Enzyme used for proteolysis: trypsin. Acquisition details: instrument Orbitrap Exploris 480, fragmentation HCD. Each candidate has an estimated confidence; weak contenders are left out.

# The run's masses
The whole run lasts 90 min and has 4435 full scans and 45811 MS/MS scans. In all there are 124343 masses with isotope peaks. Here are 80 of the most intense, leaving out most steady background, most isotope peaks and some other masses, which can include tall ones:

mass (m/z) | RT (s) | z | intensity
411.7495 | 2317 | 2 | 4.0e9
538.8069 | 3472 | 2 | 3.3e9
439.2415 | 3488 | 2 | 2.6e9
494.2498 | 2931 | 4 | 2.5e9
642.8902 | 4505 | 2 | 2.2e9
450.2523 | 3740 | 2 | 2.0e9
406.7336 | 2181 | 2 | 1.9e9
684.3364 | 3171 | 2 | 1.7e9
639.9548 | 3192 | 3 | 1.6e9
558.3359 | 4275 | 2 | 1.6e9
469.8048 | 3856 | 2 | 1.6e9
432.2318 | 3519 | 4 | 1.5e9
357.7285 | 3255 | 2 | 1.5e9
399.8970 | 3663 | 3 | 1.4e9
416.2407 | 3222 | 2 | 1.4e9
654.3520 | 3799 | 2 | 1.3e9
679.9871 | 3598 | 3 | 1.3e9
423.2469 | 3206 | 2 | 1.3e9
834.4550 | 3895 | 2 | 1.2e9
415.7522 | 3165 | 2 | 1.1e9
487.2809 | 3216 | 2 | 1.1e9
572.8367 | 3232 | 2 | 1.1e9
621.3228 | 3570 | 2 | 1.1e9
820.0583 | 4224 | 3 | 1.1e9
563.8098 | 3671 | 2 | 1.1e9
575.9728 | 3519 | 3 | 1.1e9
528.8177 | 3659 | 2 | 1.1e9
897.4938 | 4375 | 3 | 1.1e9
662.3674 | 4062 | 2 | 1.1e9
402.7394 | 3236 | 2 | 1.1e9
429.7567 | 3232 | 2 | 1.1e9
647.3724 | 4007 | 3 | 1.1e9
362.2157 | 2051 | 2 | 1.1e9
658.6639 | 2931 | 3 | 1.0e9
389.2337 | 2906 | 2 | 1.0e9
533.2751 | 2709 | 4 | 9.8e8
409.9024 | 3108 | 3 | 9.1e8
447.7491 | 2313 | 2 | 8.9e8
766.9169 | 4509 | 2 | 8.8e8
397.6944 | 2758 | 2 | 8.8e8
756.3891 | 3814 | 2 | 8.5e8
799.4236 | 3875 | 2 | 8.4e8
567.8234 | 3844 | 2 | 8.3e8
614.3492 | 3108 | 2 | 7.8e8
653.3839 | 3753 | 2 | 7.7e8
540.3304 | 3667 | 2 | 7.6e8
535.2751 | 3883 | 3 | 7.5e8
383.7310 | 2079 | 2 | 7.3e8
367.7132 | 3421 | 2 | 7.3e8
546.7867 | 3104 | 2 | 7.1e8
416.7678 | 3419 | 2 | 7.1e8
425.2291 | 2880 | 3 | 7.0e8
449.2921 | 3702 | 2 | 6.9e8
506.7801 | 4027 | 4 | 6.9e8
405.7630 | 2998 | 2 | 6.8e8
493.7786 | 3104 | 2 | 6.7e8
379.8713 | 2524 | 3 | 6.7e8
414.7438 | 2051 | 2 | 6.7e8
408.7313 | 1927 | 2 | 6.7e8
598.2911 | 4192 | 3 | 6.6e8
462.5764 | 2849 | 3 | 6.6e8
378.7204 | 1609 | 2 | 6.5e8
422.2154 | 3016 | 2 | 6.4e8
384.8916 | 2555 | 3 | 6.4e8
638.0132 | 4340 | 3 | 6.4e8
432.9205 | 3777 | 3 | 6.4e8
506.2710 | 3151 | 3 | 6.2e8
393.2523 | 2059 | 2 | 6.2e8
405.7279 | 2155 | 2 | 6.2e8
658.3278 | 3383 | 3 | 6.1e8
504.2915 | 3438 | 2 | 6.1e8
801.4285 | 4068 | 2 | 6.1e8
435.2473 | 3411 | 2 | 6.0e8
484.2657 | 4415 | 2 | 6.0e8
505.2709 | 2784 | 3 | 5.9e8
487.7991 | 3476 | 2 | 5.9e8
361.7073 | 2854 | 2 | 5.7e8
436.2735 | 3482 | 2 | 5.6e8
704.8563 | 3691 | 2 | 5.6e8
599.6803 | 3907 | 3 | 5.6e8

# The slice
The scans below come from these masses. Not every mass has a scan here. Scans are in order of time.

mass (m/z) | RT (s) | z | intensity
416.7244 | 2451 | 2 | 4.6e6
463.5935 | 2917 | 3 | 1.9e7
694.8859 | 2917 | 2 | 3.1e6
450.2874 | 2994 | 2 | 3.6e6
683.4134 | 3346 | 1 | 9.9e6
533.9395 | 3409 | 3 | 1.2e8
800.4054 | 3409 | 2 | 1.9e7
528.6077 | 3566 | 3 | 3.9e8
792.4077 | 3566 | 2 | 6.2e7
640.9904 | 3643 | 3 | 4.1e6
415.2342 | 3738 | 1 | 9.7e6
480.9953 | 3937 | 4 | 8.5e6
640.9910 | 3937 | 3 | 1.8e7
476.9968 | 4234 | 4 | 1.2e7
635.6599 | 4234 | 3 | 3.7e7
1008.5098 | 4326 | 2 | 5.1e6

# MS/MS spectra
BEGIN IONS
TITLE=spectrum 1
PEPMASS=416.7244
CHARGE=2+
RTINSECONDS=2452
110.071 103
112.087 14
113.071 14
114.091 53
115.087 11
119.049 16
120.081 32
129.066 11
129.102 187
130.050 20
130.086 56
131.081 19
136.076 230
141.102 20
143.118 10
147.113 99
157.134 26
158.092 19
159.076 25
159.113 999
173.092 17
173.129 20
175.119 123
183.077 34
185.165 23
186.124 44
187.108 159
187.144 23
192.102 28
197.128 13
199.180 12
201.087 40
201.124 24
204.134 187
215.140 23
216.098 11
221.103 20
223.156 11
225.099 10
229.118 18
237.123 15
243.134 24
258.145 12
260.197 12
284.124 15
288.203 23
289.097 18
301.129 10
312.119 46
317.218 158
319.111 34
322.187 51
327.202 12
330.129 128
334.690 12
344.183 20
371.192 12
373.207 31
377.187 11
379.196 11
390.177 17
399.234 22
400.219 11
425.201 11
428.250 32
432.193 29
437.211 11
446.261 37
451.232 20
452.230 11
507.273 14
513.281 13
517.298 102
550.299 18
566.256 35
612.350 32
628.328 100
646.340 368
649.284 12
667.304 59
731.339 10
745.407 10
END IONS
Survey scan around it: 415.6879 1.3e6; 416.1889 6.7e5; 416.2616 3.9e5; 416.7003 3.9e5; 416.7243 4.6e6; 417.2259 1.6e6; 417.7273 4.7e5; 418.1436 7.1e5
ID: SVEAELGK, high
Labelled peaks: a2 159.11 | y6 646.34 | y2 204.13 | y1-18 129.10 | b2 187.11 | y3 317.22 | internal EAE 330.13 | y5 517.30 | y6-18 628.33 | y1 147.11 | y1-17 130.09 | internal EAE-18 312.12 | y2-18 186.12 | internal EA 201.09 | y4 446.26 | internal EA-18 183.08 | y4-18 428.25 | y7(2+) 373.21 | internal VE-28 201.12 | internal EL 243.13 | internal EL-28 215.14 | internal VE 229.12 | internal EA-28 173.09 | internal AELG 371.19 | y7 745.41

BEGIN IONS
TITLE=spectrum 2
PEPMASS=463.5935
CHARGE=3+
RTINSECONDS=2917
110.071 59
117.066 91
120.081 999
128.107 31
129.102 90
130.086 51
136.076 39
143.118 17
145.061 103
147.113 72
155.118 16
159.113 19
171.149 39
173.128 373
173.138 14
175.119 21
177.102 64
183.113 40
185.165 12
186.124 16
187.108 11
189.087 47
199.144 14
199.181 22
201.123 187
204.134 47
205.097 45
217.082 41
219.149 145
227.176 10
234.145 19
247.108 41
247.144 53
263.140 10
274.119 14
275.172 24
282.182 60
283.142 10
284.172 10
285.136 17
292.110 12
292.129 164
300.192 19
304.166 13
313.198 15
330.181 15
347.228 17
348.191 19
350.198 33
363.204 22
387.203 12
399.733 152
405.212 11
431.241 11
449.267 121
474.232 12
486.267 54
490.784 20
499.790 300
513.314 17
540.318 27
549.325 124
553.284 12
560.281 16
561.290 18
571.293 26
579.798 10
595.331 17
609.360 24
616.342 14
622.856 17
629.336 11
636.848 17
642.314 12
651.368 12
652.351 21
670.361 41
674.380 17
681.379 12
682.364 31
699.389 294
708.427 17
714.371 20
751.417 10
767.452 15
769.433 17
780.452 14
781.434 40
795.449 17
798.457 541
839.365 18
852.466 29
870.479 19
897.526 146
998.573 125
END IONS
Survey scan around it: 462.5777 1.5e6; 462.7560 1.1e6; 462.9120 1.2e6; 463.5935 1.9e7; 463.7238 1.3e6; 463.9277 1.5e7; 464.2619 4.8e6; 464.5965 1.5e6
ID: SGFVTVVGRPNAGK, high
Labelled peaks: imm F 120.08 | y8 798.46 | internal VT-28 173.13 | y10(2+) 499.79 | y7 699.39 | internal VT 201.12 | b3 292.13 | y8(2+) 399.73 | y9 897.53 | internal FV-28 219.15 | y10 998.57 | y11(2+) 549.33 | y9(2+) 449.27 | b2 145.06 | a2 117.07 | y1-18 129.10 | y1 147.11 | internal GF-28 177.10 | internal VTV-18 282.18 | y5 486.27 | internal FV 247.14 | y1-17 130.09 | y2 204.13 | internal GF 205.10 | y8-17 781.43 | internal VT-18 183.11 | internal VV-28 171.15 | y7(2+) 350.20 | y7-17 682.36 | y11-18(2+) 540.32 | y3 275.17 | y10-18(2+) 490.78 | internal FVT 348.19 | internal VTV 300.19 | y12(2+) 622.86 | y2-18 186.12 | internal FVT-18 330.18 | internal VGR 313.20 | internal VV 199.14 | b3-18 274.12 | internal GFV 304.17 | b5-18 474.23 | y13(2+) 651.37 | y2-17 187.11 | internal GFVT 405.21 | internal PNA 283.14

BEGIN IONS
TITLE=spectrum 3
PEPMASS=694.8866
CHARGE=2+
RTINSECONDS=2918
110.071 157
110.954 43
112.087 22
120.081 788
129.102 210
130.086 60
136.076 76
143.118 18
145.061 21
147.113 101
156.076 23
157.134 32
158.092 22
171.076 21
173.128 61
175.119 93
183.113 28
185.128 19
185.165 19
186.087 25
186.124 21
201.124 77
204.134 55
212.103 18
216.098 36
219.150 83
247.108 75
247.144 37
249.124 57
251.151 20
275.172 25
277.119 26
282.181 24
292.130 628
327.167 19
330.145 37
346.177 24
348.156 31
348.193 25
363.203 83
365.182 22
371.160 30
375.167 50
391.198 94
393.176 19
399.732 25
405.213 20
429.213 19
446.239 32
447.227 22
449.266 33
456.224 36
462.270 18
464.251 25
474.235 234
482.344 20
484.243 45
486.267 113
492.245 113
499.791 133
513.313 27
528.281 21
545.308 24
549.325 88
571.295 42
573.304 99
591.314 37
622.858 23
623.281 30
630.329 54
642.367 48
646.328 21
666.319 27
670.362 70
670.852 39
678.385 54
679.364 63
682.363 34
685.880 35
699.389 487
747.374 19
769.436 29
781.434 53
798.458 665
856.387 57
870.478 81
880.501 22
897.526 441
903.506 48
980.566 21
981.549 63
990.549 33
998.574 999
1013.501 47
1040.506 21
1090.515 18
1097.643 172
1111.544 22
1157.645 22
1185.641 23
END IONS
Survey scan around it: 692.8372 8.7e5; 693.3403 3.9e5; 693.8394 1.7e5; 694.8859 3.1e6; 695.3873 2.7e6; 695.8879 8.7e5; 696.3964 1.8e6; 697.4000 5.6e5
Same neutral mass as scan 2, at another charge and at about the same time. Recurring here: that scan's y8, y8(2+), y9, y9(2+), y10, y10(2+), y11(2+) and y12(2+).
ID: SGFVTVVGRPNAGK, high
Labelled peaks: y10 998.57 | imm F 120.08 | y8 798.46 | b3 292.13 | y7 699.39 | y9 897.53 | b5-18 474.24 | y1-18 129.10 | y11 1097.64 | y10(2+) 499.79 | y5 486.27 | b5 492.25 | y1 147.11 | b6-18 573.30 | b4 391.20 | y11(2+) 549.33 | a4 363.20 | internal FV-28 219.15 | internal VT 201.12 | y10-17 981.55 | internal VT-28 173.13 | y1-17 130.09 | y2 204.13 | y8-17 781.43 | y6 642.37 | b9 903.51 | internal FV 247.14 | b6 591.31 | prec-18(2+) 685.88 | y7-17 682.36 | y9(2+) 449.27 | internal VT-18 183.11 | y8(2+) 399.73 | internal FVT 348.19 | internal NA 186.09 | y3 275.17 | a5 464.25 | y12(2+) 622.86 | b12 1185.64 | y9-17 880.50 | internal NA-28 158.09 | imm R-17 112.09 | a12 1157.65 | y2-18 186.12 | y10-18 980.57 | b2 145.06 | internal GFVT 405.21 | internal PN 212.10

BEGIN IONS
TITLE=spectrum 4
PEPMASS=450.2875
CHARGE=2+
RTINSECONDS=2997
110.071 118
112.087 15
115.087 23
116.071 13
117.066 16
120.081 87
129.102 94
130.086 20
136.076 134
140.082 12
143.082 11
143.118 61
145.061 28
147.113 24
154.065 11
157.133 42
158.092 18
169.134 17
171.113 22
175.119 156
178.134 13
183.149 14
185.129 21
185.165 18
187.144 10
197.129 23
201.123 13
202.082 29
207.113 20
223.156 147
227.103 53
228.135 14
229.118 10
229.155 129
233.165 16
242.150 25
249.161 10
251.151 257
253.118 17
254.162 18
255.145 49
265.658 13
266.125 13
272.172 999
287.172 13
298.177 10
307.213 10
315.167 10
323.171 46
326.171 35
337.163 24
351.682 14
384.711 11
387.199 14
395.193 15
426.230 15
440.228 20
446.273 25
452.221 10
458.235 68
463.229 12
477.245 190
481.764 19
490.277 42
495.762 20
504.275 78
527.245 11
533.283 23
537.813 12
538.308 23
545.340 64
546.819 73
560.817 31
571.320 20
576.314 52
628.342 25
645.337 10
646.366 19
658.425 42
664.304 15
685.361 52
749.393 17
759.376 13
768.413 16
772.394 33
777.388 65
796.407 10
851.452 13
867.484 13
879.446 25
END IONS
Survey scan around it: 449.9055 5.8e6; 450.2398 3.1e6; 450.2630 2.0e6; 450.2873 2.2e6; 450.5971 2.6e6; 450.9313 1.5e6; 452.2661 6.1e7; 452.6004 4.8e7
ID: AAVIVATVR, medium
Labelled peaks: y1 175.12 | y5 545.34 | y6 658.43 | b3 242.15 | y4 446.27 | a2 115.09 | y1-17 158.09 | imm R-17 112.09 | b2 143.08

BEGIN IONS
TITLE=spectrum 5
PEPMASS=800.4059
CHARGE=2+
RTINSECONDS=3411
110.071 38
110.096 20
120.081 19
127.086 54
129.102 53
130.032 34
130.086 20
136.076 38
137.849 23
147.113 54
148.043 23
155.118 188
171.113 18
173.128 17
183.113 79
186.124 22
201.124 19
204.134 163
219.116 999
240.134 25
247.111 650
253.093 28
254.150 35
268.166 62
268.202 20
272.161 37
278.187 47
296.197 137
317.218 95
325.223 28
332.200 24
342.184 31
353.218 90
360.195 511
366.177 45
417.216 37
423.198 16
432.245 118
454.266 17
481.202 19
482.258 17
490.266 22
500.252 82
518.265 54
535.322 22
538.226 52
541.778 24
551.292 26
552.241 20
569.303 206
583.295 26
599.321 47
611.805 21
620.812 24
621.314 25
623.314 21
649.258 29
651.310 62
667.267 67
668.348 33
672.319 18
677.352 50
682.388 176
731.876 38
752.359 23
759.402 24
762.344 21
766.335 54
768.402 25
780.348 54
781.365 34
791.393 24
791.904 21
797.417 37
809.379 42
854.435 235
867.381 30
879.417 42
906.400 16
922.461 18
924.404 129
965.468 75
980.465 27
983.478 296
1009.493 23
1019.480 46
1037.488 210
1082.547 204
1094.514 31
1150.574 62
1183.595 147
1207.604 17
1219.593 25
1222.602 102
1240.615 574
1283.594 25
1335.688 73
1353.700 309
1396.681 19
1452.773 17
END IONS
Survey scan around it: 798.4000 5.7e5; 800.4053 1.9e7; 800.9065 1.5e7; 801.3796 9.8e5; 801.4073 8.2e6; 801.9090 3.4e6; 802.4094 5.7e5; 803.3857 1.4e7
ID: M(ox)VLGTVEGDLHDIGK, high
Labelled peaks: a2 219.12 | b2 247.11 | y12 1240.62 | b3 360.20 | y13 1353.70 | y9 983.48 | y8 854.44 | y5 569.30 | y10 1082.55 | y6 682.39 | y2 204.13 | y11 1183.60 | b3-64 296.20 | y4 432.25 | y12-18 1222.60 | y3 317.22 | b4-64 353.22 | b5-18 500.25 | b2-64 183.11 | y9-18 965.47 | y13-18 1335.69 | b5 518.27 | y1 147.11 | y1-18 129.10 | y13(2+) 677.35 | b6-18 599.32 | internal DLH 366.18 | imm H 110.07 | y7 797.42 | internal LGT 272.16 | b4 417.22 | internal LGT-18 254.15 | y13-18(2+) 668.35 | b3-18 342.18 | internal HD 253.09 | y5-18 551.29 | y11-18(2+) 583.30 | b12-64 1219.59 | prec-64(2+) 768.40 | b12 1283.59 | y12(2+)+i 621.31 | y10(2+) 541.78 | y12(2+) 620.81 | a3 332.20 | prec-18(2+) 791.39 | a5 490.27 | y2-18 186.12 | y12-18(2+) 611.81 | y1-17 130.09 | internal DLHD 481.20 | internal TV 201.12 | b13 1396.68 | internal LG 171.11 | b5-64 454.27 | internal TV-28 173.13 | y14 1452.77 | internal GDLH 423.20

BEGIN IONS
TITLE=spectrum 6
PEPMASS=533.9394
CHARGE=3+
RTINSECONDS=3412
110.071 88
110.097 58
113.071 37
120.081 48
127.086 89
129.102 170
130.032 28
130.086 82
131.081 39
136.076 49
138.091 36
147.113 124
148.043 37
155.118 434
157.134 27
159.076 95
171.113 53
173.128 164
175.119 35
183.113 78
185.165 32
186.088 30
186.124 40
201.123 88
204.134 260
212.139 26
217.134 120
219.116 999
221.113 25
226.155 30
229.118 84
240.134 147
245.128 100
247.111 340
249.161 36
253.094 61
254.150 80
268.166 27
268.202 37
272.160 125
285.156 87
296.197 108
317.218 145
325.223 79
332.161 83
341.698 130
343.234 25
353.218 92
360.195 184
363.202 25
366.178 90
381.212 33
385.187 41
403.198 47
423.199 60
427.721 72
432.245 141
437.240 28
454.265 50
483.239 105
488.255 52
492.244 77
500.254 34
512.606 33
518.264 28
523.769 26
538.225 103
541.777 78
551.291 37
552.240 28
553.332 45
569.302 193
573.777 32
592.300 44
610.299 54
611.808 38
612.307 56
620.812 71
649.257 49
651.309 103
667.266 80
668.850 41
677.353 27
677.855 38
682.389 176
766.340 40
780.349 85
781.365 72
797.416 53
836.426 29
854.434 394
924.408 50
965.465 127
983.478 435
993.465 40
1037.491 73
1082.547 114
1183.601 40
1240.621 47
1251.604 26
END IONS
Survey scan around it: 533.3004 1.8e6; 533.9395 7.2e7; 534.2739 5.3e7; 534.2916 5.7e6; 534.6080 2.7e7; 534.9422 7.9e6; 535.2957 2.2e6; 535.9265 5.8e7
Same neutral mass as scan 5, in a different charge state and at about the same time. Recurring here: that scan's y8, y9, y10, y10(2+), y11, y12, y12(2+) and y13(2+).
ID: M(ox)VLGTVEGDLHDIGK, high
Labelled peaks: a2 219.12 | y9 983.48 | y8 854.43 | b2 247.11 | y2 204.13 | y5 569.30 | b3 360.20 | y6 682.39 | y1-18 129.10 | internal TV-28 173.13 | y3 317.22 | y4 432.25 | y6(2+) 341.70 | y9-18 965.47 | internal LGT 272.16 | y1 147.11 | y10 1082.55 | b3-64 296.20 | y9-18(2+) 483.24 | internal GT 159.08 | b4-64 353.22 | internal DLH 366.18 | imm H 110.07 | internal TV 201.12 | y5(2+) 285.16 | internal VE 229.12 | y1-17 130.09 | internal LGT-18 254.15 | y10(2+) 541.78 | b2-64 183.11 | y9(2+) 492.24 | y8(2+) 427.72 | y12(2+) 620.81 | internal HD 253.09 | internal GDLH 423.20 | y12-18(2+)+i 612.31 | internal LG 171.11 | y7 797.42 | b5-64 454.27 | y12 1240.62 | b6-64 553.33 | y11(2+) 592.30 | y2-18 186.12 | y11 1183.60 | internal GT-28 131.08 | y12-18(2+) 611.81 | y13(2+)+i 677.86 | y5-18 551.29 | b5-18 500.25 | prec-64(3+) 512.61 | y8-18 836.43 | b5 518.26 | y13(2+) 677.35

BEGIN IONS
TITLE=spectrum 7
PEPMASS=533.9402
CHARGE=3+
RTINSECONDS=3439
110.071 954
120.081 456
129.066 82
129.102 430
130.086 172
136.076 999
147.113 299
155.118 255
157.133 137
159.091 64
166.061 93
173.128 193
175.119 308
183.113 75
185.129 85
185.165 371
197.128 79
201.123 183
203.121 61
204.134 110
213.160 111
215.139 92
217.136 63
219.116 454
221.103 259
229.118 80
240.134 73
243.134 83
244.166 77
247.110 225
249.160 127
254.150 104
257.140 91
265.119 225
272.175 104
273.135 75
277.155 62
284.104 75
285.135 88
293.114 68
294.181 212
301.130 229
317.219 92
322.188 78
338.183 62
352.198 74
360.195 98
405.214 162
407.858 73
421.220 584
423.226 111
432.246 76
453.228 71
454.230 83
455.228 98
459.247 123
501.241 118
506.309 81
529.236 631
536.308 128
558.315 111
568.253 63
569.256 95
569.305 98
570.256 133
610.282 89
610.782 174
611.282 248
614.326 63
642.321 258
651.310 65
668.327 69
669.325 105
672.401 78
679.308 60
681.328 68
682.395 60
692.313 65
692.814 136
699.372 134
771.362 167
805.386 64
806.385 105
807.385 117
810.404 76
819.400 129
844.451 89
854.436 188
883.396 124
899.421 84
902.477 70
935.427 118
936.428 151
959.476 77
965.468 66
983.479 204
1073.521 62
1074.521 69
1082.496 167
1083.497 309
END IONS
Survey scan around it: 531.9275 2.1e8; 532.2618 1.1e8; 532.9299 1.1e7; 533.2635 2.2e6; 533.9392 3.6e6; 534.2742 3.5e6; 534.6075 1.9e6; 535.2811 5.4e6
The same neutral mass as scan 5, at another charge and at about the same time. The peaks in common include that scan's b3, y1, y2, y3, y4, y5, y8 and y9.
ID: M(ox)VLGTVEGDLHDIGK, high
Labelled peaks: imm H 110.07 | a2 219.12 | y1-18 129.10 | y1 147.11 | b2 247.11 | y9 983.48 | y8 854.44 | y1-17 130.09 | y2 204.13 | y5 569.31 | b3 360.20 | y3 317.22 | y4 432.25 | b2-64 183.11 | y9-18 965.47

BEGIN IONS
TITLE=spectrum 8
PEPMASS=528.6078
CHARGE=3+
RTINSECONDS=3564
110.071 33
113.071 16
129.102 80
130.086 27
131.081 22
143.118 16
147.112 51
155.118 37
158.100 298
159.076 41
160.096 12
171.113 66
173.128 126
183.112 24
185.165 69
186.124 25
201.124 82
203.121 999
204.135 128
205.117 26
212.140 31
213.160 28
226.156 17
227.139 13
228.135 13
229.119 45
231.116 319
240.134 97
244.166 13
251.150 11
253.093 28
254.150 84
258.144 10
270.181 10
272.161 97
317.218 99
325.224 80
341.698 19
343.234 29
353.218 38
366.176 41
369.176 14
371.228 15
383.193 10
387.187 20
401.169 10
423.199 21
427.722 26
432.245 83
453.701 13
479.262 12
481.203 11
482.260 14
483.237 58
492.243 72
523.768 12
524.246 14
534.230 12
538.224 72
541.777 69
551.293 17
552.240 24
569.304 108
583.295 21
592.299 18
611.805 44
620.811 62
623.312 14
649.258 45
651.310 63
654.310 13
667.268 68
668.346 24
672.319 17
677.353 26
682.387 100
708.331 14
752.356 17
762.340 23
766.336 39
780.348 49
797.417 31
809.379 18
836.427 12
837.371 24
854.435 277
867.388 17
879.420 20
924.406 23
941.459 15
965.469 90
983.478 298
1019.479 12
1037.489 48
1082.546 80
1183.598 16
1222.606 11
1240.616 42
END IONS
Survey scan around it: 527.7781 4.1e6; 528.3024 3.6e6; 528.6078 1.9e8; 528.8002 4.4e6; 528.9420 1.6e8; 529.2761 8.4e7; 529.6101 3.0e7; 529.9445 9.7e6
Against scan 6, the neutral mass is about 15.99 Da lighter. Recurring here: scan 6's y9(2+), y10, y10(2+), y11, y11(2+), y12, y12(2+) and y13(2+). Shifted by that mass: that scan's b2 to 231.12.
ID: MVLGTVEGDLHDIGK, high
Labelled peaks: a2 203.12 | b2 231.12 | y9 983.48 | y8 854.44 | y2 204.14 | internal TV-28 173.13 | y5 569.30 | y6 682.39 | y3 317.22 | internal GTV-18 240.13 | internal LGT 272.16 | y9-18 965.47 | internal LGT-18 254.15 | y4 432.25 | internal TV 201.12 | y10 1082.55 | y1-18 129.10 | y9(2+) 492.24 | internal VL-28 185.17 | y10(2+) 541.78 | internal LG 171.11 | y12(2+) 620.81 | y9-18(2+) 483.24 | y1 147.11 | internal VE 229.12 | y12-18(2+) 611.81 | y12 1240.62 | internal GT 159.08 | internal DLH 366.18 | imm H 110.07 | y7 797.42 | internal HD 253.09 | internal VL 213.16 | y1-17 130.09 | y8(2+) 427.72 | y13(2+) 677.35 | y2-18 186.12 | internal TV-18 183.11 | y13-18(2+) 668.35 | internal GT-28 131.08 | y11-18(2+) 583.30 | internal GDLH 423.20 | internal GTVE 387.19 | y6(2+) 341.70 | y11(2+) 592.30 | y5-18 551.29 | y11 1183.60 | internal LG-28 143.12 | internal VLGT 371.23 | y8-18 836.43 | internal LHDI 479.26 | internal DLHD 481.20 | y12-18 1222.61 | internal LH 251.15 | internal GTV 258.14 | internal VLG 270.18 | internal VEGD 401.17

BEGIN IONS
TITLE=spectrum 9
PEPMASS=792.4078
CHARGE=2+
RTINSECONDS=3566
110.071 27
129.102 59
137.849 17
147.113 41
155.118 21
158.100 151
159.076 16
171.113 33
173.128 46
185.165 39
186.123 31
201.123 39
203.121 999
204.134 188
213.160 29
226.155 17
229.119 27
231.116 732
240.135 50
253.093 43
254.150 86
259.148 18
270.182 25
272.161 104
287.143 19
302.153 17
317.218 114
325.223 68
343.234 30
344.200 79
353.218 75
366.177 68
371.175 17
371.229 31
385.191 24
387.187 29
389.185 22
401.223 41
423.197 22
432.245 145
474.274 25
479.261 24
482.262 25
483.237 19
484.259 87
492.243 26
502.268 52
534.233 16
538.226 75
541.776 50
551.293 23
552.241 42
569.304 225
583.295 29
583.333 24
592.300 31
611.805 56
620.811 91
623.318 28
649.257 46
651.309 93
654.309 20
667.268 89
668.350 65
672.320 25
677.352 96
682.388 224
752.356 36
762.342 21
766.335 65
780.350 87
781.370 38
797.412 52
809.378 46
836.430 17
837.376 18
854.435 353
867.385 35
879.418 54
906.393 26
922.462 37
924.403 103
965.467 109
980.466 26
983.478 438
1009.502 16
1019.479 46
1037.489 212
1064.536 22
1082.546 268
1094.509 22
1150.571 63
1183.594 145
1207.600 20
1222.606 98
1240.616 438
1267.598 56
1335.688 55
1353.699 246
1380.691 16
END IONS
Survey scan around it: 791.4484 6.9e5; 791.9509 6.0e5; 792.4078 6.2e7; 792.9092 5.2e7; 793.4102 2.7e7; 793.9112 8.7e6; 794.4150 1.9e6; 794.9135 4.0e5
The same neutral mass as scan 8, at another charge and at about the same time. Recurring here: that scan's y9(2+), y10, y10(2+), y11, y11(2+), y12, y12(2+) and y13(2+).
ID: MVLGTVEGDLHDIGK, high
Labelled peaks: a2 203.12 | b2 231.12 | y9 983.48 | y12 1240.62 | y8 854.44 | y10 1082.55 | y13 1353.70 | y5 569.30 | y6 682.39 | y2 204.13 | y4 432.25 | y11 1183.59 | y3 317.22 | y9-18 965.47 | internal LGT 272.16 | y12-18 1222.61 | y13(2+) 677.35 | y12(2+) 620.81 | b5-18 484.26 | internal LGT-18 254.15 | b3 344.20 | internal DLH 366.18 | y13-18(2+) 668.35 | y1-18 129.10 | y12-18(2+) 611.81 | b12 1267.60 | y13-18 1335.69 | b5 502.27 | y7 797.41 | y10(2+) 541.78 | internal TV-28 173.13 | internal HD 253.09 | y1 147.11 | b4 401.22 | internal VL-28 185.17 | internal TV 201.12 | internal LG 171.11 | y11(2+) 592.30 | y2-18 186.12 | internal VLGT 371.23 | internal VL 213.16 | y11-18(2+) 583.30 | internal GTVE 387.19 | imm H 110.07 | internal VE 229.12 | y9(2+) 492.24 | a5 474.27 | internal VLG 270.18 | internal LHDI 479.26 | b6-18 583.33 | y5-18 551.29 | y10-18 1064.54 | internal GDLH 423.20 | y9-18(2+) 483.24 | y8-18 836.43 | internal GT 159.08 | b13 1380.69

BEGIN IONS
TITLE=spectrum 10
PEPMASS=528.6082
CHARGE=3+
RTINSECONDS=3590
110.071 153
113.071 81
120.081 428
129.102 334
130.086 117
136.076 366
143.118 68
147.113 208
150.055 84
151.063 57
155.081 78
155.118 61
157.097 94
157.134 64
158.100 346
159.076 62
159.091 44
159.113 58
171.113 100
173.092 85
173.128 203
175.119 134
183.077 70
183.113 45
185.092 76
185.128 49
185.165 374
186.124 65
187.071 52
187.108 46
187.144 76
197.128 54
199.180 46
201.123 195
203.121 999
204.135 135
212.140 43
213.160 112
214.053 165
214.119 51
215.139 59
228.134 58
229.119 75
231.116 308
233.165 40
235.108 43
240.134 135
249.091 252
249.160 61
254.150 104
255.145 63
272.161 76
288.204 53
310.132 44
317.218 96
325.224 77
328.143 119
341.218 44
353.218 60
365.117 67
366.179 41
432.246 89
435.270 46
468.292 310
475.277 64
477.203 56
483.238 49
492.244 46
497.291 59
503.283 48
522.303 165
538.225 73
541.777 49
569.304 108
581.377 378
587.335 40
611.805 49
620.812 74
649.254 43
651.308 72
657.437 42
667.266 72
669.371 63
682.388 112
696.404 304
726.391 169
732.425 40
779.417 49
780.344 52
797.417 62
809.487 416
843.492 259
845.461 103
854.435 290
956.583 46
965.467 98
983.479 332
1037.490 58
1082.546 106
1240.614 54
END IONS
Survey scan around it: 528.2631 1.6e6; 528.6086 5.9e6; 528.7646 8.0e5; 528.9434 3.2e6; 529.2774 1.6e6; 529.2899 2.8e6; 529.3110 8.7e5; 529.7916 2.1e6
The same precursor as scan 8 and at about the same time. The peaks in common include scan 8's y7, y8, y9, y9(2+), y10, y10(2+), y12 and y12(2+).
ID: MVLGTVEGDLHDIGK, high
Labelled peaks: a2 203.12 | y1-18 129.10 | y9 983.48 | b2 231.12 | y8 854.44 | y1 147.11 | imm H 110.07 | y2 204.14 | y1-17 130.09 | y6 682.39 | y5 569.30 | y10 1082.55 | internal LGT-18 254.15 | y9-18 965.47 | y3 317.22 | y4 432.25 | internal LGT 272.16 | y12(2+) 620.81 | y2-18 186.12 | y7 797.42 | y3(2+) 159.11 | y12 1240.61 | y9-18(2+) 483.24 | y10(2+) 541.78 | y12-18(2+) 611.81 | y2-17 187.11 | y9(2+) 492.24 | internal DLH 366.18

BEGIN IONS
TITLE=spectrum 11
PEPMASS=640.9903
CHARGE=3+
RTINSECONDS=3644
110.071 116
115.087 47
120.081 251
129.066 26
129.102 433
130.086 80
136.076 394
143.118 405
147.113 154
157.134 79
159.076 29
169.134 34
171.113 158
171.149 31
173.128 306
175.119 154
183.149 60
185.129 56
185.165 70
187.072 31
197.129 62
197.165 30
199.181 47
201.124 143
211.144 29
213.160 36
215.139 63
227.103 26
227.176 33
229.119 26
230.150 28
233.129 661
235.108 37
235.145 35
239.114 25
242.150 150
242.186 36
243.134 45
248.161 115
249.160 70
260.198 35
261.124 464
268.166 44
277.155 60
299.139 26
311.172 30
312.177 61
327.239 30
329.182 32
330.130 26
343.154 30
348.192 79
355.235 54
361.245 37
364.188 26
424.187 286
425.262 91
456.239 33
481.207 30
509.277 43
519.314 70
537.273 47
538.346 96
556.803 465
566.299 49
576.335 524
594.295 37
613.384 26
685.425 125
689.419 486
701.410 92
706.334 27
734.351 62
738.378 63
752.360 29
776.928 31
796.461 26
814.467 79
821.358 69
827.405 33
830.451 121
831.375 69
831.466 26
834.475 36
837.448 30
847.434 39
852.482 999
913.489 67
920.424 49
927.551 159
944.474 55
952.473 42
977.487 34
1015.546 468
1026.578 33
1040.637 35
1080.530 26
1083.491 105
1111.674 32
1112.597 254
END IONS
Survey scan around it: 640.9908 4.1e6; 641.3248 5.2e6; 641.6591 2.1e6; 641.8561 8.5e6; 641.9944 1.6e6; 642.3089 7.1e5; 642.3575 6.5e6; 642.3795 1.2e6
ID: KIVDDMELM(ox)EYLIHR, fairly high
Labelled peaks: imm Y 136.08 | y1 175.12 | y6 830.45 | imm H 110.07 | y4 538.35 | y5 701.41 | y3 425.26 | y7-64 913.49 | y2 312.18 | b5-18(2+) 277.16 | b8 944.47 | y8-17(2+) 537.27 | b2 242.19 | y7 977.49 | y8-64 1026.58

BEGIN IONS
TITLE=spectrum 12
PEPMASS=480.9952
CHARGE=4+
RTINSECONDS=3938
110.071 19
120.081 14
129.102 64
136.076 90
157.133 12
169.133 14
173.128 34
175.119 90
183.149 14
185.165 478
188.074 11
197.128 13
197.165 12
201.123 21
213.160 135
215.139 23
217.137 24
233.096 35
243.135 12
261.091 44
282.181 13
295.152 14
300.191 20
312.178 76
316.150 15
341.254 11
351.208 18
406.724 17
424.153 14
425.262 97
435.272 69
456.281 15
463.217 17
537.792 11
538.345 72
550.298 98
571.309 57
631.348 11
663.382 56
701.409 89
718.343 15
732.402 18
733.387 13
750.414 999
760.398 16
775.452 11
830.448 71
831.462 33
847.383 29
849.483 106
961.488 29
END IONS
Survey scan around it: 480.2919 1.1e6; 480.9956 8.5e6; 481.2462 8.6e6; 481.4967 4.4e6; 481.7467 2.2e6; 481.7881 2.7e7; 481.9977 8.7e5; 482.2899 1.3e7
The same neutral mass as scan 11, at another charge, but 5 min later. A modification may sit on another residue here, which would move the fragments between the two sites. Shared peaks include that scan's y1, y2, y3, y4, y5 and y6.
ID: KIVDDM(ox)ELMEYLIHR, high
Labelled peaks: y3 425.26 | imm Y 136.08 | y1 175.12 | y5 701.41 | y2 312.18 | y4 538.35 | y6 830.45 | b5 571.31 | y7 961.49 | b7 847.38 | imm H 110.07 | y5(2+) 351.21 | y6-18(2+) 406.72 | b4 456.28 | b6 718.34 | y2-17 295.15 | internal MEY 424.15 | b3 341.25 | y8(2+) 537.79

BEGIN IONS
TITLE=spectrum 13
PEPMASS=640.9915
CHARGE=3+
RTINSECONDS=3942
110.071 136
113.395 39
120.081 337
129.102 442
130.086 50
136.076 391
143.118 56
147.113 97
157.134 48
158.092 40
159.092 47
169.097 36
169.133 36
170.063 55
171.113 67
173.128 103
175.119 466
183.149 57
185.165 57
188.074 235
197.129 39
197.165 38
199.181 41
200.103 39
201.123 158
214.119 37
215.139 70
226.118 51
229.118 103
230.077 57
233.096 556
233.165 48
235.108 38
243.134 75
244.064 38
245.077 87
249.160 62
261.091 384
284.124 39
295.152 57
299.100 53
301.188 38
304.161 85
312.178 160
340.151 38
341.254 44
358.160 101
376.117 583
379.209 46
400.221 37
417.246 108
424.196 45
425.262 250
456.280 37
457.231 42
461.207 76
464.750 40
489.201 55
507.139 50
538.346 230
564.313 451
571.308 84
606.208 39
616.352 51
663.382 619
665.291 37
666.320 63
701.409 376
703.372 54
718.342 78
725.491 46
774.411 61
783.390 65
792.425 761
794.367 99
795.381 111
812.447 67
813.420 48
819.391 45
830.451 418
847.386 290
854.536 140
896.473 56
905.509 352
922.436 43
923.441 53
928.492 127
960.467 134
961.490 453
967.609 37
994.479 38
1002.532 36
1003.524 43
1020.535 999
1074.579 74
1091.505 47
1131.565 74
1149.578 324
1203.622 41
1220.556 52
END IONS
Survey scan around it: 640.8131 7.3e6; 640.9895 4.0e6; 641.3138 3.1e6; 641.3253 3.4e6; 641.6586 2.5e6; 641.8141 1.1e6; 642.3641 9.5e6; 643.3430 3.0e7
The same neutral mass as scan 12, in a different charge state and at about the same time. Shared peaks include scan 12's b7, y1, y2, y3, y4, y5, y6 and y7.
ID: KIVDDM(ox)ELMEYLIHR, high
Labelled peaks: y1 175.12 | y7 961.49 | y6 830.45 | imm Y 136.08 | y5 701.41 | b7 847.39 | y3 425.26 | y4 538.35 | y2 312.18 | imm H 110.07 | b8 960.47 | b5 571.31 | b6 718.34 | y8 1074.58 | y6-18 812.45 | b7-64 783.39 | y2-17 295.15 | b8-64 896.47 | b10 1220.56 | internal DDM(ox)E 507.14 | y6-17 813.42 | b9 1091.51 | b7(2+) 424.20 | a7 819.39 | b3 341.25 | y9 1203.62 | y1-17 158.09 | b4 456.28

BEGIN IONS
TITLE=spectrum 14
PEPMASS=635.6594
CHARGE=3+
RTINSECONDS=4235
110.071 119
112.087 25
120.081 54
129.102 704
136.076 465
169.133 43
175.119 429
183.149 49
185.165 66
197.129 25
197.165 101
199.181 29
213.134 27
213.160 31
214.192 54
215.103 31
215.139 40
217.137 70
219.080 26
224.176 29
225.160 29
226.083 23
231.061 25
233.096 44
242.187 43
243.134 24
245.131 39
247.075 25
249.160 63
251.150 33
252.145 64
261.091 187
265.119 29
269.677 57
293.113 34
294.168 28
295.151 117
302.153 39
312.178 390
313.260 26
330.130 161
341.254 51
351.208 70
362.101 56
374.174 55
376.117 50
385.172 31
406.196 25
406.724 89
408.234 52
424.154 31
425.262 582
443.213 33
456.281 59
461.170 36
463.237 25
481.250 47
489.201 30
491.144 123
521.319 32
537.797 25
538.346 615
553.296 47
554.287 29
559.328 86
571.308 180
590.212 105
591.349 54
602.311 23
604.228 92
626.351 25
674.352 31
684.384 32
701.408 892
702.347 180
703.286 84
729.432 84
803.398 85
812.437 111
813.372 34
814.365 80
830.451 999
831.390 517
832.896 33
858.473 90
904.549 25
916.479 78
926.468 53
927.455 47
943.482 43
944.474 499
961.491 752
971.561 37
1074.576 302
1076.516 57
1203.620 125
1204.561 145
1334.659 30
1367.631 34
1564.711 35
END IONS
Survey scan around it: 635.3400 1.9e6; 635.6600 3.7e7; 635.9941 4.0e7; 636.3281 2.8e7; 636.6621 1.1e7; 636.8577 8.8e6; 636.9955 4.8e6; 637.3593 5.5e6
Against scan 11, this peptide measures about 15.99 Da lighter. Shared peaks include that scan's b2, b8, y1, y2, y3, y4, y5 and y6. Shifted by that mass: scan 11's y7 to 961.49.
ID: KIVDDMELMEYLIHR, high
Labelled peaks: y6 830.45 | y5 701.41 | y7 961.49 | y4 538.35 | y3 425.26 | b7 831.39 | b8 944.47 | imm Y 136.08 | y1 175.12 | y2 312.18 | y8 1074.58 | internal ME 261.09 | b5 571.31 | b6 702.35 | internal VDD 330.13 | b10 1204.56 | y9 1203.62 | internal DDME 491.14 | imm H 110.07 | y2-17 295.15 | y6-18 812.44 | y6-18(2+) 406.72 | a7 803.40 | b7-17 814.37 | a8 916.48 | y5(2+) 351.21 | internal LM-28 217.14 | internal IV-28 185.17 | b4 456.28 | y4(2+) 269.68 | internal DDM 362.10 | internal MEL 374.17 | a2 214.19 | b8-18 926.47 | y3-17 408.23 | b3 341.25 | internal DME 376.12 | b5-18 553.30 | b8-17 927.46 | y7(2+) 481.25 | internal ME-28 233.10 | y7-18 943.48 | b2 242.19 | internal EL-28 215.14 | internal LM 245.13 | internal VDDM 461.17 | y12 1564.71 | internal EY 293.11 | b11 1367.63 | internal IVDD 443.21 | internal IH 251.15 | y5-17 684.38 | y4-17 521.32 | internal IV 213.16 | internal MEY 424.15 | a6 674.35 | internal VD 215.10 | y10 1334.66 | internal DMEL 489.20 | b5-17 554.29 | b2-17 225.16 | b2-18 224.18 | internal EY-28 265.12 | y2-18 294.17 | y3(2+) 213.13 | internal DM-28 219.08 | a3 313.26 | internal DM 247.08 | imm R-17 112.09 | internal EYL 406.20 | y8(2+) 537.80 | internal DD 231.06 | internal EL 243.13 | y9(2+) 602.31

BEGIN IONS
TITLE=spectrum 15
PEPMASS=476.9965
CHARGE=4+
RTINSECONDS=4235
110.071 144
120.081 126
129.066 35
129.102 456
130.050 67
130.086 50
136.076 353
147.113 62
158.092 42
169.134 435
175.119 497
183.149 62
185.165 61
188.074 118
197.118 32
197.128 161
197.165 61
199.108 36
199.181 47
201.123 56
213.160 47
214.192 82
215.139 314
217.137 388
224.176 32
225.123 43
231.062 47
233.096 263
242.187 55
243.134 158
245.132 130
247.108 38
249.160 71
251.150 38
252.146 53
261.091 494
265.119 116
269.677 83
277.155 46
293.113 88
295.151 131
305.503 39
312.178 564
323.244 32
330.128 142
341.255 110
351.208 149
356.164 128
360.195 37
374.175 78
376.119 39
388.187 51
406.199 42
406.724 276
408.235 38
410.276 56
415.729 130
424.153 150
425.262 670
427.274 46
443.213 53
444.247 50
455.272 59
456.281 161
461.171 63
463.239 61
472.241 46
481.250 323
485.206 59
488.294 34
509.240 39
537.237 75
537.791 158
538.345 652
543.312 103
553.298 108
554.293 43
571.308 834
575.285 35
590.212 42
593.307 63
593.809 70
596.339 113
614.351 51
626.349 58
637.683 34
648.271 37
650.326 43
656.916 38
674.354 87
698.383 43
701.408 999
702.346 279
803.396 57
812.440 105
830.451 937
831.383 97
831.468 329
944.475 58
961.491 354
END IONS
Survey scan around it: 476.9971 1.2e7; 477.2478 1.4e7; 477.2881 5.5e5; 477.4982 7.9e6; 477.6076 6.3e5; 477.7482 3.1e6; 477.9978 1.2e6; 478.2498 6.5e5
The same neutral mass as scan 14, at another charge and at about the same time. The peaks in common include scan 14's y4, y4(2+), y5, y5(2+), y6, y7, y7(2+) and y8(2+).
ID: KIVDDMELMEYLIHR, high
Labelled peaks: y5 701.41 | y6 830.45 | b5 571.31 | y3 425.26 | y4 538.35 | y2 312.18 | y1 175.12 | internal ME 261.09 | internal LM-28 217.14 | y7 961.49 | imm Y 136.08 | y7(2+) 481.25 | internal EL-28 215.14 | b6 702.35 | y6-18(2+) 406.72 | internal ME-28 233.10 | b4 456.28 | y8(2+) 537.79 | internal EL 243.13 | internal MEY 424.15 | y5(2+) 351.21 | imm H 110.07 | internal VDD 330.13 | y2-17 295.15 | y6(2+) 415.73 | internal LM 245.13 | internal MEL-18 356.16 | internal EY-28 265.12 | b3 341.26 | b5-18 553.30 | y6-18 812.44 | a5 543.31 | b7 831.38 | internal EY 293.11 | a6 674.35 | y4(2+) 269.68 | a2 214.19 | internal MEL 374.18 | internal LMEY 537.24 | y9-18(2+)+i 593.81 | y9-18(2+) 593.31 | internal VDDM 461.17 | internal IV-28 185.17 | b8 944.48 | a7 803.40 | b2 242.19 | internal IVDD 443.21 | internal EYL-18 388.19 | internal DD 231.06 | internal IV 213.16 | y7-18(2+) 472.24 | b5-18(2+) 277.16 | internal EL-18 225.12 | internal EYL 406.20 | y1-17 158.09 | internal DME 376.12 | y3-17 408.24 | internal IH 251.15 | b2-18 224.18 | b3-18 323.24

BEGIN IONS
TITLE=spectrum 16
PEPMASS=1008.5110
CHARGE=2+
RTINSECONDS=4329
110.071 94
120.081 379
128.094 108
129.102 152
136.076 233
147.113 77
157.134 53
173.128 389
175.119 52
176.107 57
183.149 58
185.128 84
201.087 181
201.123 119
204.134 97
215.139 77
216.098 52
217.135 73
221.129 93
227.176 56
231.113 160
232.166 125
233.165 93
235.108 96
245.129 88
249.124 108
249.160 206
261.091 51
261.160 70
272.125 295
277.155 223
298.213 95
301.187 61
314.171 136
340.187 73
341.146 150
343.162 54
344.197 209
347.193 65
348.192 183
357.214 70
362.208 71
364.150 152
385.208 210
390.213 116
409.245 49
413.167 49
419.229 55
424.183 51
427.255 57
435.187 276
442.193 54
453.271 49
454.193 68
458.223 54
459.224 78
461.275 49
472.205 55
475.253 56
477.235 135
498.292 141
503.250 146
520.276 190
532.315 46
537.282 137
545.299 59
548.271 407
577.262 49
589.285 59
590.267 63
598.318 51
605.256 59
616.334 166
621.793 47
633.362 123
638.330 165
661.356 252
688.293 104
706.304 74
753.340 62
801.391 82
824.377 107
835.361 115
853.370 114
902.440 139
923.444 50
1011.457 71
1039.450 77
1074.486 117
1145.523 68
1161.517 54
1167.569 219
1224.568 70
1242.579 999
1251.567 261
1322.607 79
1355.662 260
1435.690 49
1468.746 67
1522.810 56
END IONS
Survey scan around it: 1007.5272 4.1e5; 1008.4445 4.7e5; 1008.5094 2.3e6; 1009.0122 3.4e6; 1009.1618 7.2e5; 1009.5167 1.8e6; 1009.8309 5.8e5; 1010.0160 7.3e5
ID: LYAEAILPAGDTYTFWGK, high
Labelled peaks: y11 1242.58 | b5 548.27 | imm F 120.08 | internal AEA 272.13 | internal YAEA 435.19 | y12 1355.66 | b6 661.36 | imm Y 136.08 | b2 277.16 | internal AEAI 385.21 | a2 249.16 | a5 520.28 | b3 348.19 | y5 638.33 | y1-18 129.10 | internal YAE 364.15 | internal PAGD 341.15 | y7 902.44 | y4 537.28 | internal EAI 314.17 | b4 477.24 | a6 633.36 | y9 1074.49 | y3 390.21 | y2 204.13 | internal AIL 298.21 | y6 801.39 | b4-18 459.22 | y1 147.11 | y11-18 1224.57 | y10 1145.52 | y13 1468.75 | internal PAGDTY 605.26 | internal EAIL 427.26 | internal PAGDT 442.19 | y11(2+) 621.79

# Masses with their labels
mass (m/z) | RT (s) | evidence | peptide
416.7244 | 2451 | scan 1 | SVEAELGK
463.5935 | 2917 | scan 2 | SGFVTVVGRPNAGK
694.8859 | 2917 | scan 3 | SGFVTVVGRPNAGK
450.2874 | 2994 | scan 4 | AAVIVATVR (uncertain)
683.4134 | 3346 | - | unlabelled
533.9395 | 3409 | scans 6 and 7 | M(ox)VLGTVEGDLHDIGK
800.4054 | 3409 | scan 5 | M(ox)VLGTVEGDLHDIGK
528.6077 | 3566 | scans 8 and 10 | MVLGTVEGDLHDIGK
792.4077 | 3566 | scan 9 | MVLGTVEGDLHDIGK
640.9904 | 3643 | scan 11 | KIVDDMELM(ox)EYLIHR
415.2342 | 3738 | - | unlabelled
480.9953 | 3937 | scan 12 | KIVDDM(ox)ELMEYLIHR
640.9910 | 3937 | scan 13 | KIVDDM(ox)ELMEYLIHR
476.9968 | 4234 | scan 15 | KIVDDMELMEYLIHR
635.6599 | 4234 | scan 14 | KIVDDMELMEYLIHR
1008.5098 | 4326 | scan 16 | LYAEAILPAGDTYTFWGK